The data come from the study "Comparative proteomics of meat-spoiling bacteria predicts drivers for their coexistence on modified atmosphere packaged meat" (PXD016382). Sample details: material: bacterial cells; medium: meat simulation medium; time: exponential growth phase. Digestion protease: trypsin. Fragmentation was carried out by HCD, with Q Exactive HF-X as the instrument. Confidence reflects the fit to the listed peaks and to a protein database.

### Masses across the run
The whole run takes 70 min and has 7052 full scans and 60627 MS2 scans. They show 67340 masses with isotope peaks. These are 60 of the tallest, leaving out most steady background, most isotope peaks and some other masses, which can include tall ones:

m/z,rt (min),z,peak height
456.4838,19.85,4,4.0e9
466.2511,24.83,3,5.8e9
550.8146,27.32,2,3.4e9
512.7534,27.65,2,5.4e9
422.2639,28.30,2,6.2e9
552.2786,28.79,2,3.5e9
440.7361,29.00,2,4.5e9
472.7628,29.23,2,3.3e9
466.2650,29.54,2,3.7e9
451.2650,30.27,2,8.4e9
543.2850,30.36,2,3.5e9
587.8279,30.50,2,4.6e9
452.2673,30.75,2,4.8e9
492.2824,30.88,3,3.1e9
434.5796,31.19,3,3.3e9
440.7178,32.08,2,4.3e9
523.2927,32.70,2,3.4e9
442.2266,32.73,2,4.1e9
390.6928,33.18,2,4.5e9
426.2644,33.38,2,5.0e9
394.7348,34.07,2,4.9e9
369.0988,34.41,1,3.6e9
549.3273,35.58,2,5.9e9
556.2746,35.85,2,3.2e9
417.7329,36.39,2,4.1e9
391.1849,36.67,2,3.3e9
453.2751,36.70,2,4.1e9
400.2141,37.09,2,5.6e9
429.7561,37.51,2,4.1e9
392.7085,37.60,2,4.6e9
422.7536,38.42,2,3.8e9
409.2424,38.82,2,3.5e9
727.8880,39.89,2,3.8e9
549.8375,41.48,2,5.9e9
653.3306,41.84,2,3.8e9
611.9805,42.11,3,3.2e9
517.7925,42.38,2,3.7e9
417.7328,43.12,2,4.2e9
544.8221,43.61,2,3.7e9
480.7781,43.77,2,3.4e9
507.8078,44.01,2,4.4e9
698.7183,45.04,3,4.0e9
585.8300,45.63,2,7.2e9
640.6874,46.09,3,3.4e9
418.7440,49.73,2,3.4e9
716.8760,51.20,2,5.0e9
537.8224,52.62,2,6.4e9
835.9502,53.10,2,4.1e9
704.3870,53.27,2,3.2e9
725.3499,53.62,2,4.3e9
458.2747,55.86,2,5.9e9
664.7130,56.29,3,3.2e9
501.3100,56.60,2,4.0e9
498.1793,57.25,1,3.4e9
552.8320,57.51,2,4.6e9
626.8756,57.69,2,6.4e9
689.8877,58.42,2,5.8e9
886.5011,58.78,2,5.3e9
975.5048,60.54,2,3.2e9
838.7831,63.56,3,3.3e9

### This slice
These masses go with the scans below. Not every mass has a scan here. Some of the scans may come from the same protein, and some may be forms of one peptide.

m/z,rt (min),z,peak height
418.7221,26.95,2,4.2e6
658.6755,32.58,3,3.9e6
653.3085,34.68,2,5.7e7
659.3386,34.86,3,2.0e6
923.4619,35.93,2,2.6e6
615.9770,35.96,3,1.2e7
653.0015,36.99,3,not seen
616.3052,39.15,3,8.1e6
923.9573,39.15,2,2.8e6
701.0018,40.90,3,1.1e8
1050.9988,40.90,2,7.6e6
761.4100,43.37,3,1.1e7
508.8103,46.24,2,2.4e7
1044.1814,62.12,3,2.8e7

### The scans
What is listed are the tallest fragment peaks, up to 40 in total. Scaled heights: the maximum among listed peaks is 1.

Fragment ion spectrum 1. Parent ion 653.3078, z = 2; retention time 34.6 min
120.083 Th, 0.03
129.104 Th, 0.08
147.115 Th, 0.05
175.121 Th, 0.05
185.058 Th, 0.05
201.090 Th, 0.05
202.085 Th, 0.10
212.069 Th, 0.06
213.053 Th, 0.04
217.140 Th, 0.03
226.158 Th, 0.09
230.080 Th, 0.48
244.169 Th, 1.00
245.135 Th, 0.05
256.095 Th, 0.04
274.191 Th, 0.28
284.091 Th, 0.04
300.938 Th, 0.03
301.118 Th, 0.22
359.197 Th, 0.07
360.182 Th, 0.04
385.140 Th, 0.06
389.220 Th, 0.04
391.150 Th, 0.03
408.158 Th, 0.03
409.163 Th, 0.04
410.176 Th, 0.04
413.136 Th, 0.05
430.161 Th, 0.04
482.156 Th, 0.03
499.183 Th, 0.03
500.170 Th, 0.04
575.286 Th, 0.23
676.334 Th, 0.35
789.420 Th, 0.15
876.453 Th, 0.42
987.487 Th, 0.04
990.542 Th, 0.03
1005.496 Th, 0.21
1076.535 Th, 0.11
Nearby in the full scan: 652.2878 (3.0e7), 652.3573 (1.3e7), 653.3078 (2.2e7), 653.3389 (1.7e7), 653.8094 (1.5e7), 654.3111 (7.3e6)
Marked peaks: 175.121 = y1 | 274.191 = y2 | 389.220 = y3 | 575.286 = y5 | 676.334 = y6 | 789.420 = y7 | 876.453 = y8 | 1005.496 = y9 | 1076.535 = y10 | 230.080 = b2 | 301.118 = b3 | 430.161 = b4 | 987.487 = y9-H2O | 212.069 = b2-H2O | 213.053 = b2-NH3 | 284.091 = b3-NH3 | 413.136 = b4-NH3 | 499.183 = b5-H2O | 500.170 = b5-NH3 | 202.085 = a2 | 201.090 = int. AE | 359.197 = int. SLTG
Best match: DNAESLTGEDVR
Match probability: 99%
Protein: DNA gyrase subunit B (gyrB, A0AB35FYF1)

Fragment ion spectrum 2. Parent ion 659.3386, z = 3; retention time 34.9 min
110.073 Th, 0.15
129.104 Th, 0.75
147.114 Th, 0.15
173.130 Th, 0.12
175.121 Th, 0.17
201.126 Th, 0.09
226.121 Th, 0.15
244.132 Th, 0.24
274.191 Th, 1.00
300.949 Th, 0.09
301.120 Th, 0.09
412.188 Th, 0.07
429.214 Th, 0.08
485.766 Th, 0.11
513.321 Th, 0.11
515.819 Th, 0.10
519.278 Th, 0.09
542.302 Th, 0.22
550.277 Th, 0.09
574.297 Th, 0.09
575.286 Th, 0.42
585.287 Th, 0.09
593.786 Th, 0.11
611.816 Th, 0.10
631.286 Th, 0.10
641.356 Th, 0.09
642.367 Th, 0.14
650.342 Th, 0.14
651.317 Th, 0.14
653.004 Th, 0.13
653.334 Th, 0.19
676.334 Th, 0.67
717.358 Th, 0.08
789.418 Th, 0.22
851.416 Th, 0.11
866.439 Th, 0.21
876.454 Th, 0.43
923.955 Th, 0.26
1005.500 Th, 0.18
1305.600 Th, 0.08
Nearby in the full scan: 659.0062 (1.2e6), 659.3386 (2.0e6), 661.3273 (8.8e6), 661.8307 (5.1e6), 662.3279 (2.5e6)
Marked peaks: 175.121 = y1 | 274.191 = y2 | 575.286 = y5 | 676.334 = y6 | 789.418 = y7 | 876.454 = y8 | 1005.500 = y9 | 1305.600 = y12 | 717.358 = y13^2 | 866.439 = y16^2 | 923.955 = y17^2 | 244.132 = b2 | 429.214 = b4 | 542.302 = b5 | 550.277 = b10^2 | 650.342 = b12^2 | 851.416 = b16^2 | 226.121 = b2-H2O | 412.188 = b4-NH3 | 585.287 = b11-NH3^2 | 653.004 = precursor-H2O^3 | 653.334 = precursor-NH3^3 | 173.130 = int. SL-CO | 201.126 = int. SL | 301.120 = int. N[+0.9840]GQ
Best match: KN[+0.9840]GQLKDNAESLTGEDVR with an M+1 precursor
Match probability: 90%
Protein: DNA gyrase subunit B (gyrB, A0AB35FYF1)

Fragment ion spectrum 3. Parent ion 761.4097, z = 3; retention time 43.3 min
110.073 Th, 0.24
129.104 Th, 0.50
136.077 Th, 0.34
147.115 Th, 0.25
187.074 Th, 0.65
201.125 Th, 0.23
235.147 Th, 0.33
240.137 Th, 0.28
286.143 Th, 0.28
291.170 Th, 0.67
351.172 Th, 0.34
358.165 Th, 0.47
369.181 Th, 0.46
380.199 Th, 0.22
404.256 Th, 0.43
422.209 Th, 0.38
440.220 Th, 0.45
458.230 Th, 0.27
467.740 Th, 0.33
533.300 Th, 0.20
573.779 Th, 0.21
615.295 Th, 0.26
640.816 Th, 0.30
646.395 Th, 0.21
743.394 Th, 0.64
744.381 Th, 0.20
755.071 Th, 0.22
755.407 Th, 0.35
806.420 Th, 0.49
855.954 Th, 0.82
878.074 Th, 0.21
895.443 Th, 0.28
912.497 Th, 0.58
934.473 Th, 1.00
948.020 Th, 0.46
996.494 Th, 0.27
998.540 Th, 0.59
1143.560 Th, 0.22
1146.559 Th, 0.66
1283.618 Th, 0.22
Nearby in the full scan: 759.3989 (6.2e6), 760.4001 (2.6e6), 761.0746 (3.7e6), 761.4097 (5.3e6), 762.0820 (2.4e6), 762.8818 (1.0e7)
Marked peaks: 147.115 = y1 | 934.473 = y8 | 467.740 = y8^2 | 1146.559 = y10 | 573.779 = y10^2 | 1283.618 = y11 | 806.420 = y14^2 | 855.954 = y15^2 | 912.497 = y16^2 | 948.020 = y17^2 | 998.540 = y18^2 | 187.074 = b2 | 286.143 = b3 | 458.230 = b5 | 129.104 = y1-H2O | 369.181 = b4-H2O | 440.220 = b5-H2O | 755.071 = precursor-H2O^3 | 201.125 = int. VT | 110.073 = imm. H | 755.407 = precursor-H2O^3 13C
Best match: EGVTAIVSIKHPDPQFEGQTK with an M+1 precursor
Match probability: 99%
Protein: DNA gyrase subunit B (gyrB, A0AB35FYF1)

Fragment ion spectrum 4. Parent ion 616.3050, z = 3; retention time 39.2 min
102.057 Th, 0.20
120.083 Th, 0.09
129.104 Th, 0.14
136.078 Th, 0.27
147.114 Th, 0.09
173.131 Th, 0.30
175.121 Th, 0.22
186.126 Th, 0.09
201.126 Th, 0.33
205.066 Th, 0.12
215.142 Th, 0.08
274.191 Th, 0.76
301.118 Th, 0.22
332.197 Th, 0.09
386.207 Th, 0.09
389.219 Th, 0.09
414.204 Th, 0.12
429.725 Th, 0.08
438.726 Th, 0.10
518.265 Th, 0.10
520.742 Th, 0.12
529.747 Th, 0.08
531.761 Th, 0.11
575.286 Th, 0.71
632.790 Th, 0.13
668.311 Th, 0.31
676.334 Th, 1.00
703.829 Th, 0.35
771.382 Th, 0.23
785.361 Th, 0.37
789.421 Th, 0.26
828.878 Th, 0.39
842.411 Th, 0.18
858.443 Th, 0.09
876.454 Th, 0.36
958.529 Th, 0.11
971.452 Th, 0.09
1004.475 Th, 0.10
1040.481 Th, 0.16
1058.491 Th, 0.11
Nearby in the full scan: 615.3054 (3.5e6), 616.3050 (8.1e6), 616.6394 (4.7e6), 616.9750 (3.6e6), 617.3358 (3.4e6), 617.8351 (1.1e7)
Compared with scan 1, this peptide measures about 541.29 Da heavier. Recurring here: that scan's y1, y2, y3, y5, y6, y7 and y8. Moved by the same mass: that scan's b3 to 842.411 (b8 here), b4 to 971.452 (b9 here).
Marked peaks: 175.121 = y1 | 274.191 = y2 | 389.219 = y3 | 518.265 = y4 | 575.286 = y5 | 676.334 = y6 | 789.421 = y7 | 876.454 = y8 | 438.726 = y8^2 | 301.118 = b3 | 414.204 = b4 | 842.411 = b8 | 971.452 = b9 | 1058.491 = b10 | 529.747 = b10^2 | 386.207 = y7-H2O^2 | 858.443 = y8-H2O | 429.725 = y8-H2O^2 | 1040.481 = b10-H2O | 520.742 = b10-H2O^2 | 173.131 = int. SL-CO | 201.126 = int. SL | 215.142 = int. LT | 102.057 = imm. E
Best match: N[+0.9840]GQLKDNAESLTGEDVR
Match probability: 98%
Protein: DNA gyrase subunit B (gyrB, A0AB35FYF1)

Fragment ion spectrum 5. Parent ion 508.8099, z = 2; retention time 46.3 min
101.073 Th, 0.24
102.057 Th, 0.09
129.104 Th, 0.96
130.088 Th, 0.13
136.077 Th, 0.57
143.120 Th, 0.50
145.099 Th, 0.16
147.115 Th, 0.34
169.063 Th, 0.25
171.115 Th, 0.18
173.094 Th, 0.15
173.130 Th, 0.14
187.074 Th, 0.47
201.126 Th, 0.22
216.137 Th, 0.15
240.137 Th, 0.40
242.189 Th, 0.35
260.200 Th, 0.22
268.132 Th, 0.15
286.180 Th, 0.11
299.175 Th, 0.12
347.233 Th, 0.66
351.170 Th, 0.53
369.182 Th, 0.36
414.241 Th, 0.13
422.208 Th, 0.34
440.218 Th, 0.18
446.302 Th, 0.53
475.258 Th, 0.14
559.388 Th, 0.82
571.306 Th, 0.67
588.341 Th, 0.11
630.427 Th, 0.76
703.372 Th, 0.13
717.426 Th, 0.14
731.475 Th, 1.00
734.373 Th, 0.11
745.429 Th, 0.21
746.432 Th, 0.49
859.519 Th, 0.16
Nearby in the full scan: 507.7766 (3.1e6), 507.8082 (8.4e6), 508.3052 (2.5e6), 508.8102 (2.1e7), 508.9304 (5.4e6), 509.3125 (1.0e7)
Marked peaks: 147.115 = y1 | 260.200 = y2 | 347.233 = y3 | 446.302 = y4 | 559.388 = y5 | 630.427 = y6 | 731.475 = y7 | 187.074 = b2 | 129.104 = y1-H2O | 130.088 = y1-NH3 | 242.189 = y2-H2O | 169.063 = b2-H2O | 268.132 = b3-H2O | 369.182 = b4-H2O | 440.218 = b5-H2O | 102.057 = a1 | 145.099 = int. TA-CO | 173.094 = int. TA | 173.130 = int. VT-CO | 201.126 = int. VT | 286.180 = int. TAI
Best match: EGVTAIVSIK
Match probability: 99%
Protein: DNA gyrase subunit B (gyrB, A0AB35FYF1)
Probable second peptide in the scan: RLWDYSDIDNVK, charge 3, m/z 508.59; its peaks: 475.258 = y4 | 571.306 = b4 | 588.341 = y5 | 703.372 = y6 | 734.373 = b5

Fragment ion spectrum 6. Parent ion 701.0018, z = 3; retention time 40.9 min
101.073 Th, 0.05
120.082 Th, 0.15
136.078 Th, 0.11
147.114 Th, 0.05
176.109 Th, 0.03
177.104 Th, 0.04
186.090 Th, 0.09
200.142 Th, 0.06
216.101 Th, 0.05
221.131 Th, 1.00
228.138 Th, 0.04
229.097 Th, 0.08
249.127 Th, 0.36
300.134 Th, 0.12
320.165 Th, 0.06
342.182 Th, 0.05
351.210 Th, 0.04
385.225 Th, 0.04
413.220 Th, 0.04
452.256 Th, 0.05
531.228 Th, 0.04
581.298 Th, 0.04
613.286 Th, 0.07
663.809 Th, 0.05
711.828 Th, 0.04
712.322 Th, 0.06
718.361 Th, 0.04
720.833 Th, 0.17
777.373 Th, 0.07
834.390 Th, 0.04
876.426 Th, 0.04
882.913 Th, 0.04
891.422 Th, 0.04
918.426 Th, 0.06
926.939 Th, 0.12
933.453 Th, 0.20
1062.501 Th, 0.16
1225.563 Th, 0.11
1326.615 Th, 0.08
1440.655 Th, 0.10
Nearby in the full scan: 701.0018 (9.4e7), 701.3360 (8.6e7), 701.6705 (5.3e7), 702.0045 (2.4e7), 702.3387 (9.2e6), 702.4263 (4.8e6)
Marked peaks: 147.114 = y1 | 351.210 = y3 | 176.109 = y3^2 | 452.256 = y4 | 581.298 = y5 | 718.361 = y6 | 933.453 = y9 | 1062.501 = y10 | 613.286 = y11^2 | 1326.615 = y12 | 663.809 = y12^2 | 1440.655 = y13 | 720.833 = y13^2 | 777.373 = y14^2 | 834.390 = y15^2 | 891.422 = y16^2 | 926.939 = y17^2 | 249.127 = b2 | 320.165 = b3 | 876.426 = b8 | 1225.563 = b11 | 711.828 = y13-H2O^2 | 712.322 = y13-NH3^2 | 882.913 = y16-NH3^2 | 918.426 = y17-NH3^2 | 531.228 = b5-NH3 | 221.131 = a2 | 186.090 = int. AN | 200.142 = int. NI-CO | 216.101 = int. NT | 228.138 = int. NI | 229.097 = int. NN | 300.134 = int. ANN | 342.182 = int. NNI | 413.220 = int. ANNI | 120.082 = imm. F | 136.078 = imm. Y
Best match: TFANNINTYEGGTHETGFK
Match probability: 99%
Protein: DNA gyrase subunit B (gyrB, A0AB35FYF1)

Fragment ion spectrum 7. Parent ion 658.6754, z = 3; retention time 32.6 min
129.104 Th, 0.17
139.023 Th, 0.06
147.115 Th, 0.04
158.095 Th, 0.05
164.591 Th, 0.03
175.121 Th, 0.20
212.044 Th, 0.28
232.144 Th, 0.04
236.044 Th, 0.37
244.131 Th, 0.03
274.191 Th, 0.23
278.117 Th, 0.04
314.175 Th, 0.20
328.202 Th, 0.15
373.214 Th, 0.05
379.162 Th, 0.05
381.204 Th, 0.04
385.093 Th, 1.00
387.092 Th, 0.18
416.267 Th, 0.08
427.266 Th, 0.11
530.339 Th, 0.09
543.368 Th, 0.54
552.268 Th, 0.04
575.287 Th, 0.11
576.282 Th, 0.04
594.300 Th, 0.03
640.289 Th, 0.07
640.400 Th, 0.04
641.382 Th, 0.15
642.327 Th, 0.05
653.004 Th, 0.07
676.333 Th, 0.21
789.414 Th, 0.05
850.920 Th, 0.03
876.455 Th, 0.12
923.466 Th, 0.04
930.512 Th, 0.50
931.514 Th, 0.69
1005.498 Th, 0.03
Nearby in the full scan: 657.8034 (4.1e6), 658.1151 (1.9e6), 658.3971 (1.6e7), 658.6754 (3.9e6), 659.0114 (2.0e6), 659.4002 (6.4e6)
Against scan 1, the neutral mass is about 668.40 Da heavier. The peaks in common include scan 1's y1, y2, y5, y6, y7, y8 and y9.
Marked peaks: 175.121 = y1 | 274.191 = y2 | 575.287 = y5 | 676.333 = y6 | 789.414 = y7 | 876.455 = y8 | 1005.498 = y9 | 923.466 = y17^2 | 850.920 = b16^2 | 158.095 = y1-NH3 | 653.004 = precursor-NH3^3
Best match: KNGQLKDNAESLTGEDVR
Match probability: 90%
Protein: DNA gyrase subunit B (gyrB, A0AB35FYF1)

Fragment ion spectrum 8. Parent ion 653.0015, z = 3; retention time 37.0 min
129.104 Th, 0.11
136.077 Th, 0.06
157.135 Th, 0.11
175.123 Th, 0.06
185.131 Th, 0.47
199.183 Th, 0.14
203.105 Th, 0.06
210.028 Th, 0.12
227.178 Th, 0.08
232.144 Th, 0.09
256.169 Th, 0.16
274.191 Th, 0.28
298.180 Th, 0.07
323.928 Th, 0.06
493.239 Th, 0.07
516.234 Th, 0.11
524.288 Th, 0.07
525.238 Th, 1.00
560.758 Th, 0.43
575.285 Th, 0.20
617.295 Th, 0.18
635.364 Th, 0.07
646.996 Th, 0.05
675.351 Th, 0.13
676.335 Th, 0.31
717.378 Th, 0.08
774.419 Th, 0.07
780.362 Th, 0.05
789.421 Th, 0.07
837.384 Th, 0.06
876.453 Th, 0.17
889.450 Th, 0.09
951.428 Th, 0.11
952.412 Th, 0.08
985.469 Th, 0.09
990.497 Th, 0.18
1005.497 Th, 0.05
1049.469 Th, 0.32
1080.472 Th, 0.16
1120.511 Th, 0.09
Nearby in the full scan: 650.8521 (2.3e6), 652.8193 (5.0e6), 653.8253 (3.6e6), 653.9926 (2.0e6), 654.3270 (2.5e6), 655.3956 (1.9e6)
Marked peaks: 175.123 = y1 | 274.191 = y2 | 575.285 = y5 | 676.335 = y6 | 789.421 = y7 | 876.453 = y8 | 1005.497 = y9 | 524.288 = b5 | 635.364 = b6-NH3 | 646.996 = precursor-H2O^3
Best match: KN[-17.0265]GQLKDNAESLTGEDVR
Match probability: 20%
Lower-ranked matches: KNGQ[-17.0265]LKDNAESLTGEDVR 10%; KNGQLKDN[-17.0265]AESLTGEDVR 5%
The doubt is over which residue is modified.
Protein: DNA gyrase subunit B (gyrB, A0AB35FYF1), if the peptide is right

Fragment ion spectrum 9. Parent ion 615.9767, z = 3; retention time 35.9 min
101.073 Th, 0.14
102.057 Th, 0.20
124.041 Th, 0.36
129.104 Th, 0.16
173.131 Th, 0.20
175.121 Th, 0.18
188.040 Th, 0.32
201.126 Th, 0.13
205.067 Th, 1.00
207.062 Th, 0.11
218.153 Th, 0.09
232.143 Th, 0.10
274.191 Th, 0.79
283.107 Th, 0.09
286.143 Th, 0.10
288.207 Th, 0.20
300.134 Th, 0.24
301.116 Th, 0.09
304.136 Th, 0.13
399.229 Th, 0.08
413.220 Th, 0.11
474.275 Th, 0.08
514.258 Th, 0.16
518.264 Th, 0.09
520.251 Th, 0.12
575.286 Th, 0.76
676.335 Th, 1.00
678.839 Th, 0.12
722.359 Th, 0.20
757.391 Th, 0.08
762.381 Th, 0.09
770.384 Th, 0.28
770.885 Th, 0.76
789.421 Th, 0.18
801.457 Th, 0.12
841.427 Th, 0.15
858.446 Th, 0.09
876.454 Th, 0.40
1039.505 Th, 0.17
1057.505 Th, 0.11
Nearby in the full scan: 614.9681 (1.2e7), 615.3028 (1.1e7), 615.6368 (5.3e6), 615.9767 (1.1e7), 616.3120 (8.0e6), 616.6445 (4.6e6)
Relative to scan 4, the neutral mass is about 0.98 Da lighter. Shared peaks include that scan's y1, y2, y4, y5, y6, y7 and y8. Moved by the same mass: scan 4's b3 to 300.134, b4 to 413.220, b8 to 841.427, b10 to 1057.505.
Marked peaks: 175.121 = y1 | 274.191 = y2 | 518.264 = y4 | 575.286 = y5 | 676.335 = y6 | 789.421 = y7 | 876.454 = y8 | 300.134 = b3 | 413.220 = b4 | 770.384 = b7 | 841.427 = b8 | 1057.505 = b10 | 858.446 = y8-H2O | 283.107 = b3-NH3 | 520.251 = b10-H2O^2 | 173.131 = int. SL-CO | 201.126 = int. SL | 301.116 = int. DNA | 101.073 = imm. Q | 102.057 = imm. E
Best match: NGQLKDNAESLTGEDVR
Match probability: 99%
Protein: DNA gyrase subunit B (gyrB, A0AB35FYF1)

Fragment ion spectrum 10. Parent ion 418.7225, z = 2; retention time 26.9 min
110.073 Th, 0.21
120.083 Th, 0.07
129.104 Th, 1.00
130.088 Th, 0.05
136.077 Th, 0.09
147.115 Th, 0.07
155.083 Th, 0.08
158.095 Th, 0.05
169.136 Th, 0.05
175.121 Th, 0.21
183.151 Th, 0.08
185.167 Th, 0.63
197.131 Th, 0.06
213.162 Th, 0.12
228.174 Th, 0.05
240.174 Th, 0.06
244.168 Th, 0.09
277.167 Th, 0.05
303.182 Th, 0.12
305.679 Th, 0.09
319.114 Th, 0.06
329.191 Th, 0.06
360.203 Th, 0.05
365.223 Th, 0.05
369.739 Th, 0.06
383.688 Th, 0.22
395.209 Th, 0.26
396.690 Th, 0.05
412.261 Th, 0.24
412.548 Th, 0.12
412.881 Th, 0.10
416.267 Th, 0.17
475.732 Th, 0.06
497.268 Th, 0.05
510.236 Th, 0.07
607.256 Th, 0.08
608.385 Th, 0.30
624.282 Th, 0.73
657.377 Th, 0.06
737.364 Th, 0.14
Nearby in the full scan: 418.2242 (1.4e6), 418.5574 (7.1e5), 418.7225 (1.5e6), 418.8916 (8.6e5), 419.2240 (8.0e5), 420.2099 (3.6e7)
Marked peaks: 175.121 = y1 | 395.209 = y3 | 510.236 = y4 | 624.282 = y5 | 737.364 = y6 | 213.162 = b2 | 158.095 = y1-NH3 | 607.256 = y5-NH3 | 185.167 = a2 | 136.077 = imm. Y
Best match: VINDYGR
Match probability: 99%
Protein: DNA gyrase subunit B (gyrB, A0AB35FYF1)

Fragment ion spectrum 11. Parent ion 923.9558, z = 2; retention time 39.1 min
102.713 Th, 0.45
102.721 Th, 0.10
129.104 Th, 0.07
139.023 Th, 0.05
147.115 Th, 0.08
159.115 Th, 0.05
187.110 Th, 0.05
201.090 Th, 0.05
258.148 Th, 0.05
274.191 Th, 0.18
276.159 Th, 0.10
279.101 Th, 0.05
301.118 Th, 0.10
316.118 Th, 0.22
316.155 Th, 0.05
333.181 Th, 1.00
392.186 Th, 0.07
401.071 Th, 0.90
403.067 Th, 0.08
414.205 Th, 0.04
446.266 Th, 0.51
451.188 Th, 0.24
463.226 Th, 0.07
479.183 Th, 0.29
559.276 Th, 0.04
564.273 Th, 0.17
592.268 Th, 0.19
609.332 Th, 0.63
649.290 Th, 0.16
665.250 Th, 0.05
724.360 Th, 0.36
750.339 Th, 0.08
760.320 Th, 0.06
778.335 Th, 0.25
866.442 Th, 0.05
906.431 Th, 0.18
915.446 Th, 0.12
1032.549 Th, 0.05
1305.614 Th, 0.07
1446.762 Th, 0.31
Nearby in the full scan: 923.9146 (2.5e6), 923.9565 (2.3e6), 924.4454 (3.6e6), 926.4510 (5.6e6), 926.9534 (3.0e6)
Same neutral mass as scan 4, at another charge and at about the same time. Recurring here: that scan's b3, b4 and y2.
Marked peaks: 274.191 = y2 | 1305.614 = y12 | 866.442 = y16^2 | 301.118 = b3 | 414.205 = b4 | 915.446 = precursor-NH3^2
Best match: N[+0.9840]GQLKDNAESLTGEDVR
Match probability: 60%
Protein: DNA gyrase subunit B (gyrB, A0AB35FYF1), if the peptide is right

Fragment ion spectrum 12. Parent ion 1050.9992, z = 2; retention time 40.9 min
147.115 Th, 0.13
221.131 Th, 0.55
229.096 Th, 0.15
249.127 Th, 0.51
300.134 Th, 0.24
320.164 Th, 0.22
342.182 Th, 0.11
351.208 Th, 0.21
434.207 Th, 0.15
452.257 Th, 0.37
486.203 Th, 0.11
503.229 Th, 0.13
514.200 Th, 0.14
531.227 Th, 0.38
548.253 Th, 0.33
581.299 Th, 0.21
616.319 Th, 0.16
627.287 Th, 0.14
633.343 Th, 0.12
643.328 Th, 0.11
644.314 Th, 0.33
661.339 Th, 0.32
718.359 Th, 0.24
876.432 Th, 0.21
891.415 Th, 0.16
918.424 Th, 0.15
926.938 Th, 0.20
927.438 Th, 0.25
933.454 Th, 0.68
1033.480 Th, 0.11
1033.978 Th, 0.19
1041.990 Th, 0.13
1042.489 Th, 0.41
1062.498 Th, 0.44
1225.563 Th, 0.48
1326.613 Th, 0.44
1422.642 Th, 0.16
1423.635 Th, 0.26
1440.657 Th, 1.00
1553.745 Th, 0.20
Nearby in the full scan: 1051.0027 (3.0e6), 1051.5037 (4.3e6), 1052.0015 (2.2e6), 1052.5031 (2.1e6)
Same neutral mass as scan 6, at another charge and at about the same time. The peaks in common include scan 6's y5, y6, y9, y10, y12, y13, y16^2 and y17^2.
Marked peaks: 147.115 = y1 | 351.208 = y3 | 452.257 = y4 | 581.299 = y5 | 718.359 = y6 | 933.454 = y9 | 1062.498 = y10 | 1326.613 = y12 | 1440.657 = y13 | 1553.745 = y14 | 891.415 = y16^2 | 926.938 = y17^2 | 249.127 = b2 | 320.164 = b3 | 434.207 = b4 | 548.253 = b5 | 661.339 = b6 | 876.432 = b8 | 1225.563 = b11 | 1422.642 = y13-H2O | 1423.635 = y13-NH3 | 918.424 = y17-NH3^2 | 531.227 = b5-NH3 | 643.328 = b6-H2O | 644.314 = b6-NH3 | 221.131 = a2 | 633.343 = a6 | 1041.990 = precursor-H2O^2 | 1042.489 = precursor-NH3^2 | 229.096 = int. NN | 300.134 = int. ANN | 342.182 = int. NNI | 927.438 = y17^2 13C
Best match: TFANNINTYEGGTHETGFK
Match probability: 99%
Protein: DNA gyrase subunit B (gyrB, A0AB35FYF1)

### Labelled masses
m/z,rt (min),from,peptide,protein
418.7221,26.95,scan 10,VINDYGR,gyrB
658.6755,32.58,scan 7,KNGQLKDNAESLTGEDVR,gyrB
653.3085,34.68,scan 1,DNAESLTGEDVR,gyrB
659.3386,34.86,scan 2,KN[+0.9840]GQLKDNAESLTGEDVR with an M+1 precursor,gyrB
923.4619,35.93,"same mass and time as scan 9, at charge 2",NGQLKDNAESLTGEDVR,gyrB
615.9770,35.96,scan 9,NGQLKDNAESLTGEDVR,gyrB
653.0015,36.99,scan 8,KN[-17.0265]GQLKDNAESLTGEDVR (only a guess),"gyrB, if the peptide is right"
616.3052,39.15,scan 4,N[+0.9840]GQLKDNAESLTGEDVR,gyrB
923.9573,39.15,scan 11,N[+0.9840]GQLKDNAESLTGEDVR (uncertain),"gyrB, if the peptide is right"
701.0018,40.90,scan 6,TFANNINTYEGGTHETGFK,gyrB
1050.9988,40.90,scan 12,TFANNINTYEGGTHETGFK,gyrB
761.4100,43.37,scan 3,EGVTAIVSIKHPDPQFEGQTK with an M+1 precursor,gyrB
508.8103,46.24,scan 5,EGVTAIVSIK,gyrB
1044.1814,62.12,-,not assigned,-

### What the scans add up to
- Scans 1, 2, 3, 4, 5, 6, 7, 9, 10 and 12: 7 peptides of DNA gyrase subunit B (gyrB, A0AB35FYF1). These scans cover residues 301-319 and 325-370 of its 669 residues. Scans 8 and 11 may belong here too.